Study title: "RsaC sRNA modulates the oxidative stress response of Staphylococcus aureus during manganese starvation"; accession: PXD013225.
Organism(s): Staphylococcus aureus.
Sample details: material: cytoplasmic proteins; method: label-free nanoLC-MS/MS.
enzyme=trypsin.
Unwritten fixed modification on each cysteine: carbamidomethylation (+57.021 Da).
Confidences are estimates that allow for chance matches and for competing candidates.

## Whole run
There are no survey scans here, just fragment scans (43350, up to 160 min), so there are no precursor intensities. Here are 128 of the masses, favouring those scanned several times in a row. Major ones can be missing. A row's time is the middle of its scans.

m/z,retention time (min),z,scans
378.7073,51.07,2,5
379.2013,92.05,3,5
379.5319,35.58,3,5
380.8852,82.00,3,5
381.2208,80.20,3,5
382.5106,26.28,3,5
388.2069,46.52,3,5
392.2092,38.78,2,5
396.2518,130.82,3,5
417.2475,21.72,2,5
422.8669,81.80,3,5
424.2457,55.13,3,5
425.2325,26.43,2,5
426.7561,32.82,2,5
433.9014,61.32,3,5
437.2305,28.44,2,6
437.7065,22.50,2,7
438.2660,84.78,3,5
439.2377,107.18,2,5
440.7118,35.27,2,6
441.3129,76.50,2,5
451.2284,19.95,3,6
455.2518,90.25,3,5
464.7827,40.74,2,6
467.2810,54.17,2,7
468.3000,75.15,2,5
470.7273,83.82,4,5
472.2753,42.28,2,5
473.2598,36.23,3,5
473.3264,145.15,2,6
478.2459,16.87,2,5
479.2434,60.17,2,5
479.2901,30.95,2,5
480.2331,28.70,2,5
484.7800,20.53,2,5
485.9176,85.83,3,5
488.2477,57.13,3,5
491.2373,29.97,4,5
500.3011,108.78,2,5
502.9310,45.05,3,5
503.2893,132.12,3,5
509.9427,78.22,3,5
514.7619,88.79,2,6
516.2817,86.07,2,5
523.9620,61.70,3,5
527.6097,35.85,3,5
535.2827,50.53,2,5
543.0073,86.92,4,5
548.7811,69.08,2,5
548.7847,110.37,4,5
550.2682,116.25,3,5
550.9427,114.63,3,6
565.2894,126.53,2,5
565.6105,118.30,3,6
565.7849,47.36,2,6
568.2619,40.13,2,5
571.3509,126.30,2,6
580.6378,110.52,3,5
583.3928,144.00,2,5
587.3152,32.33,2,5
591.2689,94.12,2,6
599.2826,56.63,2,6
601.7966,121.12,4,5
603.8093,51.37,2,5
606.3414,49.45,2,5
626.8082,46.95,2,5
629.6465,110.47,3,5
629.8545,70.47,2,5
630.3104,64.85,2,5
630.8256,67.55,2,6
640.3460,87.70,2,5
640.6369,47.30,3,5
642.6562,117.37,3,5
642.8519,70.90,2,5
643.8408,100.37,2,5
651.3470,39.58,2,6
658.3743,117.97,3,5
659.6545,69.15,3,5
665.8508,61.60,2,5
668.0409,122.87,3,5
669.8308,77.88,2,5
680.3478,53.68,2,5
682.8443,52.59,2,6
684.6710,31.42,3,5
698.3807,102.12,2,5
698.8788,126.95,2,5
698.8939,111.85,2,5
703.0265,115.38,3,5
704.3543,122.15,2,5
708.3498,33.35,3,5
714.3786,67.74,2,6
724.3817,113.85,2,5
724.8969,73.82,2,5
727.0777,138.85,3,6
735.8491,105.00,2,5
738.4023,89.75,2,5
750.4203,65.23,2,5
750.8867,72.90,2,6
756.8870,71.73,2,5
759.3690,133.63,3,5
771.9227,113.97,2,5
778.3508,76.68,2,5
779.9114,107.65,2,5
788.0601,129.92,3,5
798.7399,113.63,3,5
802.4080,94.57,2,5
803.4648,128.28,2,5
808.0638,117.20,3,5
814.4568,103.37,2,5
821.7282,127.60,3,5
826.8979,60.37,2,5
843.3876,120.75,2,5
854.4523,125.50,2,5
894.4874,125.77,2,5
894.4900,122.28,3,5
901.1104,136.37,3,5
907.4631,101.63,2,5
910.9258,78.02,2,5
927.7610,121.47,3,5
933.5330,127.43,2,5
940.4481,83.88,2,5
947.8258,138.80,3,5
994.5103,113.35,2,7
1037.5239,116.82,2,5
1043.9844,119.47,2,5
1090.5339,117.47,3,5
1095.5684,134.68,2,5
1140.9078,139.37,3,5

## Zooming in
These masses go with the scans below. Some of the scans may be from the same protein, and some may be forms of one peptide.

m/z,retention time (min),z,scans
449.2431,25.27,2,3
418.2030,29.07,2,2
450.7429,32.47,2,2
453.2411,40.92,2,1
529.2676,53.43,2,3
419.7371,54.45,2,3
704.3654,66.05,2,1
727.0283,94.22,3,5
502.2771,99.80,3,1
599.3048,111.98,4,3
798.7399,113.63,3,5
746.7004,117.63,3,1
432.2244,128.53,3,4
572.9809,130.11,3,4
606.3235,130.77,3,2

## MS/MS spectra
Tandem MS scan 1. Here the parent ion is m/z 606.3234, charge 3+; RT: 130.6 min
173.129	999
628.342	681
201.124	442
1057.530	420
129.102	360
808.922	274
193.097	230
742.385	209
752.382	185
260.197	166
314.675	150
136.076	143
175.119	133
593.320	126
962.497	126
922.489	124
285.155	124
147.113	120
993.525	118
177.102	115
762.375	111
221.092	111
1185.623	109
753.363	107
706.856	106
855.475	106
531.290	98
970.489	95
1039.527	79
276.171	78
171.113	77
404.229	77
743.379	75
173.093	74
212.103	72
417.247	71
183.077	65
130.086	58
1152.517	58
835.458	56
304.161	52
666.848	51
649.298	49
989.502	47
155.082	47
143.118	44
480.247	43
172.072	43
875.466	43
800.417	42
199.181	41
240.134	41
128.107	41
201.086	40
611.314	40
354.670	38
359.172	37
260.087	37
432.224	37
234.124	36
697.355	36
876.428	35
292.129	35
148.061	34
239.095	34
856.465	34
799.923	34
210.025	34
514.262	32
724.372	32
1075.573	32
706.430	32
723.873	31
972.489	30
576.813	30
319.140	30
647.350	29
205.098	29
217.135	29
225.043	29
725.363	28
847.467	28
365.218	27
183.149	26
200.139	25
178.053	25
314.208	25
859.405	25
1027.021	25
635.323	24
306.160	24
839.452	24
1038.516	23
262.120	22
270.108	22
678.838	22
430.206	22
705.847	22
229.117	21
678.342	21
Annotation: {"143.118": "internal-LG-CO", "171.113": "internal-LG", "172.072": "internal-GN", "173.129": "a2+", "175.119": "y1+", "201.124": "b2+", "212.103": "internal-NP", "229.117": "internal-DI", "234.124": "internal-NF-CO", "262.120": "internal-NF", "276.171": "internal-FK", "285.155": "internal-LGN", "304.161": "y2+", "306.160": "y5-NH3++", "314.208": "b3+", "314.675": "y5++", "319.140": "internal-GNF", "417.247": "y3+", "432.224": "internal-LGNF", "514.262": "y4-NH3+", "531.290": "y4+", "593.320": "y10++", "611.314": "y5-NH3+", "628.342": "y5+", "635.323": "b12-NH3++", "666.848": "y11++", "723.873": "y12++", "724.372": "y6-H2O+", "725.363": "y6-NH3+", "742.385": "y6+", "743.379": "y13-H2O++", "752.382": "y13++", "799.923": "y14-H2O++", "800.417": "y14-NH3++", "808.922": "y14++", "847.467": "b8+", "855.475": "y7+", "856.465": "y15-H2O++", "962.497": "b9+", "970.489": "y8+", "1039.527": "y9-H2O+", "1057.530": "y9+", "1075.573": "b10+", "1185.623": "y10+"}
Suggested sequence: SLLGNFKSDINPNIER
Probability: 99%

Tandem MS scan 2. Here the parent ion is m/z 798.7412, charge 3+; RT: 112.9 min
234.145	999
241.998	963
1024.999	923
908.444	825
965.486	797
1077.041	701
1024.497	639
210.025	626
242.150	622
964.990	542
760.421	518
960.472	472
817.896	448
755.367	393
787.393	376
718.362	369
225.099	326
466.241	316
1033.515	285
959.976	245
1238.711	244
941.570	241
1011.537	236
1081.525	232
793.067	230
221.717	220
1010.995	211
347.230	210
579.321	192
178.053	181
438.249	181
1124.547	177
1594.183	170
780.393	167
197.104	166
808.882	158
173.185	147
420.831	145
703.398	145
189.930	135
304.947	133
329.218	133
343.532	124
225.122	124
Annotation: {"197.104": "internal-SH-CO", "225.099": "internal-SH", "225.122": "b2-NH3+", "234.145": "y2+", "242.150": "b2+", "329.218": "y3-H2O+", "347.230": "y3+", "438.249": "a4+", "466.241": "b4+", "579.321": "b5+", "718.362": "y19+++", "760.421": "y7+", "793.067": "precursor-NH3+++", "808.882": "b14-H2O++", "817.896": "b14++", "908.444": "y16++", "959.976": "b17++", "960.472": "b17++ M+1", "964.990": "y17++", "965.486": "y17++ M+1", "1024.497": "b18++", "1024.999": "y18-NH3++", "1033.515": "y18++", "1077.041": "y19++", "1124.547": "b20++"}
Suggested sequence: LQSHIENLQNRGEDIGNEISK
Probability: 90%

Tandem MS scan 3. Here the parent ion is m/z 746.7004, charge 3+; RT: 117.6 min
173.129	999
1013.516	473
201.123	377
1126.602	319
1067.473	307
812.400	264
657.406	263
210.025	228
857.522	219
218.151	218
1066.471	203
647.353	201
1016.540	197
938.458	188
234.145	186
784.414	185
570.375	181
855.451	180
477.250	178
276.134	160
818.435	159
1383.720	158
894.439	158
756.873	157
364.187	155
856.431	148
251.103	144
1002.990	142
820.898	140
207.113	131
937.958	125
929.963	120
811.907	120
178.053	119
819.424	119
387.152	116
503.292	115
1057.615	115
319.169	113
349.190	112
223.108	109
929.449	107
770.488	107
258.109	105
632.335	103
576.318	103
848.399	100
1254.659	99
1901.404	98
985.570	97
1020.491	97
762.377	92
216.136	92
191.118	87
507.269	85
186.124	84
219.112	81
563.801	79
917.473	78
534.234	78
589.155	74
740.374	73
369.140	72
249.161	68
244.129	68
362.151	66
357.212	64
Annotation: {"173.129": "a2+", "201.123": "b2+", "218.151": "y2+", "223.108": "internal-YS-CO", "251.103": "internal-YS", "258.109": "internal-QE", "276.134": "internal-FQ", "349.190": "y3+", "364.187": "b3+", "369.140": "internal-QEE-H2O", "387.152": "internal-QEE", "477.250": "y4+", "507.269": "y10++", "563.801": "y11++", "576.318": "y5+", "647.353": "y6+", "756.873": "y14++", "784.414": "y7+", "811.907": "y15-H2O++", "812.400": "y15-NH3++", "820.898": "y15++", "855.451": "y8+", "894.439": "y16++", "929.449": "y17-NH3++", "937.958": "y17++", "938.458": "y17++ M+1", "1013.516": "y10+", "1126.602": "y11+", "1254.659": "y12+", "1383.720": "y13+"}
Suggested sequence: SLYSFQEEQLGTAHAVQMAK
Probability: 99%

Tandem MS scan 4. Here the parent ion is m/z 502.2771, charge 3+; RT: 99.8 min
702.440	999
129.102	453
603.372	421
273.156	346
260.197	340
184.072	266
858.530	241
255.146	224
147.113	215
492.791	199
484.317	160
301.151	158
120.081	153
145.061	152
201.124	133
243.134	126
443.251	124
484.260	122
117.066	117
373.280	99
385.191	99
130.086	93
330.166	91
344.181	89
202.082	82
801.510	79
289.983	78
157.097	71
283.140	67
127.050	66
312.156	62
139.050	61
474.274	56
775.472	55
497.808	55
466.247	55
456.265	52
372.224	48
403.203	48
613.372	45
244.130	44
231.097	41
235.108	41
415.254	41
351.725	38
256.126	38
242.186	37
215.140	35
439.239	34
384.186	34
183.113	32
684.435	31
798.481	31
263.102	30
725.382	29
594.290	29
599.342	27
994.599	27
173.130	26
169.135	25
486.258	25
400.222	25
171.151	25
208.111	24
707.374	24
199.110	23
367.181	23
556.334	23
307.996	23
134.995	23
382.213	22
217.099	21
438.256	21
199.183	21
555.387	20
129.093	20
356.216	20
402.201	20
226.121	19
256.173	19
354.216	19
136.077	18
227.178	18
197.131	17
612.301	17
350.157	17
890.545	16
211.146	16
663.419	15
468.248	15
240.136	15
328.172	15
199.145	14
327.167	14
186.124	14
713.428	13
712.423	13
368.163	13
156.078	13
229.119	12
Annotation: {"120.081": "imm. F", "129.102": "y1-H2O+", "130.086": "y1-NH3+", "147.113": "y1+", "201.124": "y2-NH3+", "235.108": "a2+", "263.102": "b2+", "486.258": "b9-H2O++", "497.808": "y10++", "613.372": "y6+", "798.481": "y8+", "994.599": "y10+"}
Suggested sequence: FDFTPVGKPANIAK
Probability: 90%

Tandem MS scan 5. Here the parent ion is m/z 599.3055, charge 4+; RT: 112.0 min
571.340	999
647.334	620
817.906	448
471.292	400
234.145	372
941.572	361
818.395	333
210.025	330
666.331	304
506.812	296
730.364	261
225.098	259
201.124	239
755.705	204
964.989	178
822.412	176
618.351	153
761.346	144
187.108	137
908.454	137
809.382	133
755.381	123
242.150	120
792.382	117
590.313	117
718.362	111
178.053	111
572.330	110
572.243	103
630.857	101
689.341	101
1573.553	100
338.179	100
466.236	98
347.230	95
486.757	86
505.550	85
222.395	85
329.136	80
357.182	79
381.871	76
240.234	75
The same neutral mass as scan 2, in a different charge state. The peaks in common include that scan's b2+, b4+, b14++, y2+, y3+, y16++, y17++ and y19+++.
Annotation: {"234.145": "y2+", "242.150": "b2+", "347.230": "y3+", "466.236": "b4+", "590.313": "y5+", "647.334": "y6+", "666.331": "y12++", "689.341": "y18+++", "718.362": "y19+++", "730.364": "y13++", "809.382": "b14-NH3++", "817.906": "b14++", "822.412": "b7+", "908.454": "y16++", "964.989": "y17++"}
Suggested sequence: LQSHIENLQNRGEDIGNEISK
Probability: 99%

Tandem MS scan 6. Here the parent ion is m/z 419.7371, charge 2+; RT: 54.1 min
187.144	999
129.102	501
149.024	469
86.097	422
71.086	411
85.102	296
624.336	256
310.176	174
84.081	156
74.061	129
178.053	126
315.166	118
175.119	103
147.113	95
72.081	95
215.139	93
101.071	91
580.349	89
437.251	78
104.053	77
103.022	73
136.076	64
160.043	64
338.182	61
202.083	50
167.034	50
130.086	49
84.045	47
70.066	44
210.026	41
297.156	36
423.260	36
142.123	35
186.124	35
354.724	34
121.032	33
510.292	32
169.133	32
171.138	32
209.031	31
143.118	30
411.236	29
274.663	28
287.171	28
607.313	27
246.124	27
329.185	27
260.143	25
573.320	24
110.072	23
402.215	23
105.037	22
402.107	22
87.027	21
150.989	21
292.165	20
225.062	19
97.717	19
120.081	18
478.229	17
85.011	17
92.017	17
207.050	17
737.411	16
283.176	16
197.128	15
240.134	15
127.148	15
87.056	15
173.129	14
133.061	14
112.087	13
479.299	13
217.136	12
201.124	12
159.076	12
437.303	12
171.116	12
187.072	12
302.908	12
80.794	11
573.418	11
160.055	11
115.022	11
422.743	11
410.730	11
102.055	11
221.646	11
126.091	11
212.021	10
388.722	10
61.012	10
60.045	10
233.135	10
Annotation: {"60.045": "imm. S", "74.061": "a1+", "84.081": "imm. K-NH3", "86.097": "imm. L/I", "87.056": "imm. N", "129.102": "y1-H2O+", "130.086": "y1-NH3+", "136.076": "imm. Y", "147.113": "y1+", "187.144": "a2+", "197.128": "b2-H2O+", "215.139": "b2+", "292.165": "y2-H2O+", "297.156": "internal-INS-H2O", "310.176": "y2+", "315.166": "internal-INS", "329.185": "b3+", "410.730": "precursor-H2O++", "423.260": "y3+", "478.229": "internal-NSLY", "510.292": "y4+", "607.313": "y5-NH3+", "624.336": "y5+"}
Suggested sequence: TINSLYK
Probability: 99%

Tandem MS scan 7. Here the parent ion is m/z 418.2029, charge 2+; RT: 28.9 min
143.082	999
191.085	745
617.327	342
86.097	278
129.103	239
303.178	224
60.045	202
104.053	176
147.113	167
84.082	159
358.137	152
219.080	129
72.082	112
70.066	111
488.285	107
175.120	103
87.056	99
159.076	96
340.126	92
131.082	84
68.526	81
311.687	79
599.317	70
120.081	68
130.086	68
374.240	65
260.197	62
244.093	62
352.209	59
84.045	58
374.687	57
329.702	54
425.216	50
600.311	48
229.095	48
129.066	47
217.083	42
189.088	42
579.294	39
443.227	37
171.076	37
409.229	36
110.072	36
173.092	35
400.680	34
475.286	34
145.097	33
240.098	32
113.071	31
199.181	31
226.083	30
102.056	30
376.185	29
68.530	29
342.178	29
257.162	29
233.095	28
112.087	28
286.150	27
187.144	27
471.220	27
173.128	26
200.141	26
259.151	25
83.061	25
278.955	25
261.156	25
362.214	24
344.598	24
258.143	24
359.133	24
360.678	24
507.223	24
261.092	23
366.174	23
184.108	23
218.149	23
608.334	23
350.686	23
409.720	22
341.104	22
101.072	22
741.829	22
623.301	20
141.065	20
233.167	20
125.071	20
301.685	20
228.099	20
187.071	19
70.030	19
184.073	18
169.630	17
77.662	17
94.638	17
Annotation: {"60.045": "a1+", "84.045": "imm. E-H2O", "84.082": "imm. K-NH3", "86.097": "imm. L/I", "87.056": "imm. N", "102.056": "imm. E", "104.053": "imm. M", "129.103": "y1-H2O+", "130.086": "y1-NH3+", "147.113": "y1+", "191.085": "a2+", "219.080": "b2+", "260.197": "y2+", "340.126": "internal-ENN-H2O", "342.178": "internal-NNI", "358.137": "internal-ENN", "366.174": "y6-NH3++", "374.240": "y3+", "374.687": "y6++", "471.220": "internal-ENNI", "488.285": "y4+", "599.317": "y5-H2O+", "617.327": "y5+"}
Suggested sequence: SMENNIK
Probability: 99%

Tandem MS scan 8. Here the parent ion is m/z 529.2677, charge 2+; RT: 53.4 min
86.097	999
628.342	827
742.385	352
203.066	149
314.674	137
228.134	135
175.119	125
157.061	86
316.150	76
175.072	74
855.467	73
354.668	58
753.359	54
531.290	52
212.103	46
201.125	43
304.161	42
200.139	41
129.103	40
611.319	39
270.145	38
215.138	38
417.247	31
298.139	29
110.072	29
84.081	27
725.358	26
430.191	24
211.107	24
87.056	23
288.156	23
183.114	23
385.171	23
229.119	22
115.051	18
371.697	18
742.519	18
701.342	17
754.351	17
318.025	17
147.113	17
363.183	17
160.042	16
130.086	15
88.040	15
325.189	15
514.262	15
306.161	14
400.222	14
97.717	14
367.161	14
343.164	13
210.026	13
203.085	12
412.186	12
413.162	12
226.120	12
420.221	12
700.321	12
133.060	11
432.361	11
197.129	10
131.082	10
Relative to scan 1, the neutral mass is about 759.43 Da lighter. Shared peaks include that scan's y1+, y2+, y3+, y4+, y5+, y5++, y6+ and y7+. Shifted by that mass: that scan's b9+ to 203.066 (b2+ here), b10+ to 316.150 (b3+ here).
Annotation: {"86.097": "imm. L/I", "87.056": "imm. N", "88.040": "imm. D", "175.072": "a2+", "175.119": "y1+", "200.139": "internal-IN-CO", "201.125": "internal-DI-CO", "203.066": "b2+", "212.103": "internal-NP", "228.134": "internal-IN", "229.119": "internal-DI", "288.156": "a3+", "298.139": "b3-H2O+", "304.161": "y2+", "306.161": "y5-NH3++", "314.674": "y5++", "316.150": "b3+", "325.189": "internal-INP", "343.164": "internal-DIN", "363.183": "y6-NH3++", "371.697": "y6++", "400.222": "y3-NH3+", "412.186": "b4-H2O+", "413.162": "b4-NH3+", "417.247": "y3+", "430.191": "b4+", "514.262": "y4-NH3+", "531.290": "y4+", "611.319": "y5-NH3+", "628.342": "y5+", "725.358": "y6-NH3+", "742.385": "y6+", "855.467": "y7+"}
Suggested sequence: SDINPNIER
Probability: 99%

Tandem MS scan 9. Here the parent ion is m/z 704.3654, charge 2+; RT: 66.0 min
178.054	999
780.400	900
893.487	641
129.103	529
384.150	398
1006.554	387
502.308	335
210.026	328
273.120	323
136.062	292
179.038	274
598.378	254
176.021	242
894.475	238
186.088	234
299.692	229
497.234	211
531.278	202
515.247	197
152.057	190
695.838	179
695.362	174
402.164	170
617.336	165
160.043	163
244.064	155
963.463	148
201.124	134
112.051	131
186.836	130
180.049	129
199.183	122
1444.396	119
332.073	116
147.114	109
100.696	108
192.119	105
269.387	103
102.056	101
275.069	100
Annotation: {"102.056": "a1+", "129.103": "y1-H2O+", "147.114": "y1+", "273.120": "internal-SGQ", "384.150": "b4-H2O+", "402.164": "b4+", "497.234": "b5-H2O+", "502.308": "y4+", "515.247": "b5+", "617.336": "y5+", "695.362": "precursor-H2O++", "780.400": "y6+", "893.487": "y7+", "1006.554": "y8+"}
Suggested sequence: ESGQLIYDAQRK
Probability: 99%

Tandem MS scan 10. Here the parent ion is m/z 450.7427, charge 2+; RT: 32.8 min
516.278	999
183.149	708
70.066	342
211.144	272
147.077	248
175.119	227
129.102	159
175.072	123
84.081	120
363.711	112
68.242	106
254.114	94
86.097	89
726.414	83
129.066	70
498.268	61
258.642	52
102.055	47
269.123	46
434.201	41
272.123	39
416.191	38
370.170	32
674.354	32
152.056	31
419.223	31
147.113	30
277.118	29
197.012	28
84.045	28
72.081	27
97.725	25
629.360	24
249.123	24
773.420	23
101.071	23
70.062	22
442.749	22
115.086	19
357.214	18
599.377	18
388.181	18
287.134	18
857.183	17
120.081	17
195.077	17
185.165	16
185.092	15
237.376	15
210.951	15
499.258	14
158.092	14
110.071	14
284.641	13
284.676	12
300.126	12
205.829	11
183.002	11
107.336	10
Annotation: {"70.066": "imm. P", "84.081": "imm. K-NH3", "86.097": "imm. L/I", "129.102": "y1-H2O+", "147.077": "a2+", "147.113": "y1+", "175.072": "b2+", "183.149": "internal-PI-CO", "185.092": "internal-SP", "211.144": "internal-PI", "254.114": "b3-H2O+", "258.642": "y5++", "269.123": "internal-PGN", "272.123": "b3+", "363.711": "y7++", "370.170": "internal-PGNT", "419.223": "y4+", "498.268": "y5-H2O+", "499.258": "y5-NH3+", "516.278": "y5+", "629.360": "y6+", "726.414": "y7+"}
Suggested sequence: SSPIPGNTK
Probability: 99%

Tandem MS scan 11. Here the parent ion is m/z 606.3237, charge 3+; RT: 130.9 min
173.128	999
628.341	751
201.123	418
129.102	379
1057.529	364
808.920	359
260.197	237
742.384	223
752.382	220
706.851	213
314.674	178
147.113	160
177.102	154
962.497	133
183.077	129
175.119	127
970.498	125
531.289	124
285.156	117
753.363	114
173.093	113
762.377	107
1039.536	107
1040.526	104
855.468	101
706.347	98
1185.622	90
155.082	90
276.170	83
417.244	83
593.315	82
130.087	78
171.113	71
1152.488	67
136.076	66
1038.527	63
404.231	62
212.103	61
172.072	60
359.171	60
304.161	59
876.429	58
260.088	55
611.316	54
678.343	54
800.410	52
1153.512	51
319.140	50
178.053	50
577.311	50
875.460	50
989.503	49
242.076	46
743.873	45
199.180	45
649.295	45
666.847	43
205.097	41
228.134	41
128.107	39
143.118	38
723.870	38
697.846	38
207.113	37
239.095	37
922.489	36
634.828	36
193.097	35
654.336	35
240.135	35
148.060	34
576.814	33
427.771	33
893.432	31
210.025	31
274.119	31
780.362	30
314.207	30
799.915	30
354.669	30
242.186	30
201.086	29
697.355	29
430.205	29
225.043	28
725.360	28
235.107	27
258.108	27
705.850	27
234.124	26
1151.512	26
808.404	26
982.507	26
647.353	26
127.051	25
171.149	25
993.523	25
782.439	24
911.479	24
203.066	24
The same precursor as scan 1 and at about the same time. Shared peaks include scan 1's y8+, y9+, y10+, y10++, y11++, y12++, y13++ and y14++.
Annotation: {"143.118": "internal-LG-CO", "171.113": "internal-LG", "172.072": "internal-GN", "173.128": "a2+", "175.119": "y1+", "201.123": "b2+", "203.066": "internal-SD", "212.103": "internal-NP", "228.134": "internal-IN", "276.170": "internal-FK", "285.156": "internal-LGN", "304.161": "y2+", "314.207": "b3+", "314.674": "y5++", "319.140": "internal-GNF", "417.244": "y3+", "531.289": "y4+", "577.311": "y15+++", "593.315": "y10++", "611.316": "y5-NH3+", "628.341": "y5+", "666.847": "y11++", "723.870": "y12++", "725.360": "y6-NH3+", "742.384": "y6+", "743.873": "y13-NH3++", "752.382": "y13++", "799.915": "y14-H2O++", "800.410": "y14-NH3++", "808.920": "y14++", "855.468": "y7+", "962.497": "b9+", "970.498": "y8+", "1057.529": "y9+", "1185.622": "y10+"}
Suggested sequence: SLLGNFKSDINPNIER
Probability: 99%

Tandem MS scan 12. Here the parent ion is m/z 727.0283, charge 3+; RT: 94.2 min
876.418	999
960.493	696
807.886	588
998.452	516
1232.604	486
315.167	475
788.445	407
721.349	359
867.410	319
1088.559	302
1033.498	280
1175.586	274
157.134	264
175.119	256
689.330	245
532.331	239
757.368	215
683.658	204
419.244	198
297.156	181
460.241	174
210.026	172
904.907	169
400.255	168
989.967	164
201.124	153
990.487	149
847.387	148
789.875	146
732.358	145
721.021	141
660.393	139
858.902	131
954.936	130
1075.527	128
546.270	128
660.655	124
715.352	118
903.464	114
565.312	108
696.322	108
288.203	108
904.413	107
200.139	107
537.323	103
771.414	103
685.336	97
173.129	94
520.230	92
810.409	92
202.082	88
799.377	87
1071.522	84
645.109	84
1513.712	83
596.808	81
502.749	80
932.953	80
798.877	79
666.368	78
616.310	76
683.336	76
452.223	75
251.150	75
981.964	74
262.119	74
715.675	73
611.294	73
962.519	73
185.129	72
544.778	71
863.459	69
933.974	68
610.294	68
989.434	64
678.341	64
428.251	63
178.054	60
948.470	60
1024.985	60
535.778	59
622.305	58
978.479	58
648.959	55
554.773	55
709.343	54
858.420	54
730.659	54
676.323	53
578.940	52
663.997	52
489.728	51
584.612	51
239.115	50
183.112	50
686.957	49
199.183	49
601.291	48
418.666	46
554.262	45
Annotation: {"173.129": "a2+", "175.119": "y1+", "183.112": "b2-H2O+", "201.124": "b2+", "202.082": "internal-SN", "239.115": "internal-HT", "251.150": "internal-IH", "288.203": "y2+", "297.156": "b3-H2O+", "315.167": "b3+", "400.255": "a4+", "419.244": "y3+", "428.251": "b4+", "452.223": "internal-SNIH", "502.749": "b10++", "532.331": "y4+", "535.778": "y9-H2O++", "544.778": "y9++", "546.270": "b11++", "565.312": "b5+", "601.291": "b12-H2O++", "610.294": "b12++", "622.305": "y17+++", "660.393": "y5+", "676.323": "y12-H2O++", "685.336": "y12++", "689.330": "y19+++", "696.322": "b14++", "721.021": "precursor-H2O+++", "721.349": "precursor-NH3+++", "757.368": "y14++", "771.414": "y6-NH3+", "788.445": "y6+", "798.877": "y15-H2O++", "799.377": "y15-NH3++", "807.886": "y15++", "810.409": "b8+", "867.410": "y16-H2O++", "876.418": "y16++", "903.464": "y7+", "932.953": "y17++", "960.493": "y8+", "989.967": "y18++", "1024.985": "y19-NH3++", "1033.498": "y19++", "1071.522": "y9-NH3+", "1088.559": "y9+", "1175.586": "y10+", "1232.604": "y11+", "1513.712": "y14+"}
Suggested sequence: ISNIHTSGHGSQGDQQLMLR
Probability: 99%

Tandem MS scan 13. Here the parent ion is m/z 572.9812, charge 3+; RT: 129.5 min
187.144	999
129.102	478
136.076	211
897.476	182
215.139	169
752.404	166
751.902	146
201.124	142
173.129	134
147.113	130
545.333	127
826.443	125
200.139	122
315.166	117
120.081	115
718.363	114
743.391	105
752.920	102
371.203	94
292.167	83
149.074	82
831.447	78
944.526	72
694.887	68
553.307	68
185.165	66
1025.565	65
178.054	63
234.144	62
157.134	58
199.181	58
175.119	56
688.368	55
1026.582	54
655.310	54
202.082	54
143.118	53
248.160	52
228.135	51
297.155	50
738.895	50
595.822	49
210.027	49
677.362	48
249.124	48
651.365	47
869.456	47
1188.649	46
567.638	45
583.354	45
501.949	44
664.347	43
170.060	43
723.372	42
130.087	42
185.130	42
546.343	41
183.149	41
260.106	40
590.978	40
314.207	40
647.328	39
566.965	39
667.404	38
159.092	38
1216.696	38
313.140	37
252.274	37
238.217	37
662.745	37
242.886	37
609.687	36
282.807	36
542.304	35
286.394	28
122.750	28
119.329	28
Against scan 6, the neutral mass is about 878.46 Da heavier. Recurring here: scan 6's b2+ and y1+. Moved by the same mass: scan 6's y2+ to 1188.649 (y11+ here).
Annotation: {"129.102": "y1-H2O+", "130.087": "y1-NH3+", "136.076": "imm. Y", "147.113": "y1+", "173.129": "internal-SL-CO", "187.144": "a2+", "200.139": "internal-KA", "201.124": "internal-SL", "202.082": "internal-NS", "215.139": "b2+", "228.135": "internal-IN", "234.144": "y2+", "292.167": "internal-YK", "297.155": "internal-INS-H2O", "315.166": "internal-INS", "371.203": "y3+", "583.354": "y5+", "651.365": "y12++", "694.887": "y13++", "743.391": "y14-NH3++", "751.902": "y14++", "752.404": "y7-NH3+", "826.443": "y8+", "897.476": "y9+", "1025.565": "y10+", "1188.649": "y11+"}
Suggested sequence: TINSLYKAGADVIHSK
Probability: 99%

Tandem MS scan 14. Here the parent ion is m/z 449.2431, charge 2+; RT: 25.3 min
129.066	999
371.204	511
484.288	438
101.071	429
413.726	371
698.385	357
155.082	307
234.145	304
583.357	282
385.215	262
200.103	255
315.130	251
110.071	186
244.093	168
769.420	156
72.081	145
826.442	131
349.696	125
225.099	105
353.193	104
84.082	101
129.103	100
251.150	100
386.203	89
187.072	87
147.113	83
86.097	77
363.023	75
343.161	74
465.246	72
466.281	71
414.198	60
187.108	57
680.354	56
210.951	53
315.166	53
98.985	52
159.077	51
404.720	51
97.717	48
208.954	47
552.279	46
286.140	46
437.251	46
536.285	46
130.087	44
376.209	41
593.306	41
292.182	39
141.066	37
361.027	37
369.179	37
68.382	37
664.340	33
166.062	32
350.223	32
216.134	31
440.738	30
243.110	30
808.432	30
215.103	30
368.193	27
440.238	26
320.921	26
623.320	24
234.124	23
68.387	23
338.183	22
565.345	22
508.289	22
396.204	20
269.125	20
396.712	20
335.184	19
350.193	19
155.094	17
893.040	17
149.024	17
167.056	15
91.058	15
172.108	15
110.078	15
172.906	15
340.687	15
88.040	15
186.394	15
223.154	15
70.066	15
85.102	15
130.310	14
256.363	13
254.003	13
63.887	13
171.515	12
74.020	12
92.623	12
Against scan 13, this peptide measures about 819.45 Da lighter. Shared peaks include scan 13's y1+, y2+, y3+, y5+ and y8+.
Annotation: {"72.081": "imm. V", "84.082": "imm. K-NH3", "86.097": "imm. L/I", "88.040": "imm. D", "101.071": "a2+", "110.071": "imm. H", "129.066": "b2+", "129.103": "y1-H2O+", "130.087": "y1-NH3+", "147.113": "y1+", "159.077": "internal-AD-CO", "172.108": "a3+", "187.072": "internal-AD", "187.108": "internal-DV-CO", "200.103": "b3+", "215.103": "internal-DV", "216.134": "y2-H2O+", "223.154": "internal-IH-CO", "225.099": "internal-HS", "234.145": "y2+", "244.093": "internal-GAD", "251.150": "internal-IH", "286.140": "internal-ADV", "292.182": "y5++", "315.130": "b4+", "338.183": "internal-IHS", "340.687": "y6-H2O++", "343.161": "internal-GADV", "349.696": "y6++", "353.193": "y3-H2O+", "371.204": "y3+", "376.209": "y7-H2O++", "385.215": "y7++", "386.203": "a5+", "404.720": "y8-H2O++", "413.726": "y8++", "414.198": "b5+", "437.251": "internal-VIHS", "440.238": "precursor-H2O++", "465.246": "internal-DVIH", "466.281": "y4-H2O+", "484.288": "y4+", "565.345": "y5-H2O+", "583.357": "y5+", "664.340": "b7+", "698.385": "y6+", "769.420": "y7+", "808.432": "y8-H2O+", "826.442": "y8+"}
Suggested sequence: AGADVIHSK
Probability: 99%

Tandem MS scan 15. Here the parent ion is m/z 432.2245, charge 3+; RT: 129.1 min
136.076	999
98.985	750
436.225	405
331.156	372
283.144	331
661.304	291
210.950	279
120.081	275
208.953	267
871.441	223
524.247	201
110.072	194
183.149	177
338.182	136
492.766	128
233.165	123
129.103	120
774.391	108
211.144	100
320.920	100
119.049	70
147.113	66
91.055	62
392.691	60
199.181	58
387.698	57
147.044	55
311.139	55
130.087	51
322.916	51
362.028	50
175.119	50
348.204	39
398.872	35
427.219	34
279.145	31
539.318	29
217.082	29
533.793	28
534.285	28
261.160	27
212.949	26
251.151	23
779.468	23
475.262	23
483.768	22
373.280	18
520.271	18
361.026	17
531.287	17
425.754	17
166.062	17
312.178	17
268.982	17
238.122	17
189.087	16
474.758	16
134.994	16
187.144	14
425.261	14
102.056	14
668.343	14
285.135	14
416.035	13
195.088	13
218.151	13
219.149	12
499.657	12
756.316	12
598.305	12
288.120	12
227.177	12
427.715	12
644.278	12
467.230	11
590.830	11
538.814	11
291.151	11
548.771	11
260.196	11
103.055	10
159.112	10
Annotation: {"102.056": "imm. E", "110.072": "imm. H", "120.081": "imm. F", "136.076": "imm. Y", "175.119": "y1+", "183.149": "internal-LP-CO", "195.088": "internal-HG", "211.144": "internal-LP", "233.165": "internal-FL-CO", "251.151": "internal-IH", "261.160": "internal-FL", "283.144": "a2+", "291.151": "y7+++", "311.139": "b2+", "331.156": "y5++", "338.182": "y2+", "348.204": "internal-PIH", "387.698": "y6++", "427.219": "y7-H2O++", "427.715": "y7-NH3++", "436.225": "y7++", "492.766": "y8++", "524.247": "y4+", "644.278": "y5-NH3+", "661.304": "y5+", "774.391": "y6+", "871.441": "y7+"}
Suggested sequence: YFLPIHGEYR
Probability: 99%

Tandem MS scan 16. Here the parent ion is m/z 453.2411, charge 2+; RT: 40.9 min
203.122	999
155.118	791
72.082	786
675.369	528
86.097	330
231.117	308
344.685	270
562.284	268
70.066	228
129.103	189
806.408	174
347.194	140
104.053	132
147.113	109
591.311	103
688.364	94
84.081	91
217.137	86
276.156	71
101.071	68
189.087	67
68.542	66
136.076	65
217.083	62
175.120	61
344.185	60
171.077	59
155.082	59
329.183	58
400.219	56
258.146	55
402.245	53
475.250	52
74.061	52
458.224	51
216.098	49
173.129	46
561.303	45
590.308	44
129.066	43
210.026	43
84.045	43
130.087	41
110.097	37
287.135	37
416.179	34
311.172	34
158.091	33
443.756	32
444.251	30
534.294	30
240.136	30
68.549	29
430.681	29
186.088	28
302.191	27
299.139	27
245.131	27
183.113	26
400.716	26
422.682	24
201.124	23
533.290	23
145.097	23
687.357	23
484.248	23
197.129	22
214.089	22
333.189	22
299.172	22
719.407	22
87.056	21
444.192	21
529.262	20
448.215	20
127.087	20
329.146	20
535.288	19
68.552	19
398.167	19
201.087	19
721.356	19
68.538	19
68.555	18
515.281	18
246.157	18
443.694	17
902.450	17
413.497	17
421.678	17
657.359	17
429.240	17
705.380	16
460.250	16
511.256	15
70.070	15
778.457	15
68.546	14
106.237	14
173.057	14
Annotation: {"72.082": "imm. V", "84.045": "imm. E-H2O", "84.081": "imm. K-NH3", "86.097": "imm. L/I", "101.071": "imm. Q", "104.053": "imm. M", "129.103": "y1-H2O+", "130.087": "y1-NH3+", "147.113": "y1+", "173.129": "internal-LS-CO", "183.113": "internal-LS-H2O", "201.087": "internal-AE", "201.124": "internal-LS", "203.122": "a2+", "216.098": "internal-SQ", "217.137": "internal-ML-CO", "231.117": "b2+", "245.131": "internal-ML", "258.146": "y2-H2O+", "276.156": "y2+", "287.135": "internal-SQA", "329.146": "internal-QAE", "329.183": "y3-H2O+", "347.194": "y3+", "400.219": "internal-LSQA", "416.179": "internal-SQAE", "458.224": "y4-NH3+", "475.250": "y4+", "562.284": "y5+", "657.359": "y6-H2O+", "675.369": "y6+", "806.408": "y7+"}
Suggested sequence: VMLSQAEK
Probability: 99%

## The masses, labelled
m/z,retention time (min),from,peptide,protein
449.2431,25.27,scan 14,AGADVIHSK,rnj1
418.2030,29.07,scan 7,SMENNIK,rnj1
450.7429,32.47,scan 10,SSPIPGNTK,rnj1
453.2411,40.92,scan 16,VMLSQAEK,glmU
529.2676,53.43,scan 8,SDINPNIER,YtxH domain-containing protein (A0A5S9I5X8)
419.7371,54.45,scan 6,TINSLYK,rnj1
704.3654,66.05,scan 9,ESGQLIYDAQRK,rnj1
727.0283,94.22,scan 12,ISNIHTSGHGSQGDQQLMLR,rnj1
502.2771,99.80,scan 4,FDFTPVGKPANIAK,rnj1
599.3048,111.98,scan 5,LQSHIENLQNRGEDIGNEISK,YtxH domain-containing protein (A0A5S9I5X8)
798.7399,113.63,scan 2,LQSHIENLQNRGEDIGNEISK,YtxH domain-containing protein (A0A5S9I5X8)
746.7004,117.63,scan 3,SLYSFQEEQLGTAHAVQMAK,glmU
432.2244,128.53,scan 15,YFLPIHGEYR,rnj1
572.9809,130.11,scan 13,TINSLYKAGADVIHSK,rnj1
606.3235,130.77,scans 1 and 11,SLLGNFKSDINPNIER,YtxH domain-containing protein (A0A5S9I5X8)

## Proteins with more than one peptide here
- Scans 1, 2, 5, 8 and 11: 3 peptides of YtxH domain-containing protein (TMSFP482_17360, A0A5S9I5X8). These scans cover residues 85-121 of its 121 residues.
- Scans 3 and 16: 2 peptides of Bifunctional protein GlmU (glmU, A0AB74E7P4). These scans cover residues 67-86 and 230-237 of its 460 residues.
- Scans 4, 6, 7, 9, 10, 12, 13, 14 and 15: 9 peptides of Ribonuclease J 1 (rnj1, Q99V09). These scans cover residues 167-180, 258-264, 331-339, 344-379, 385-394 and 496-507 of its 565 residues.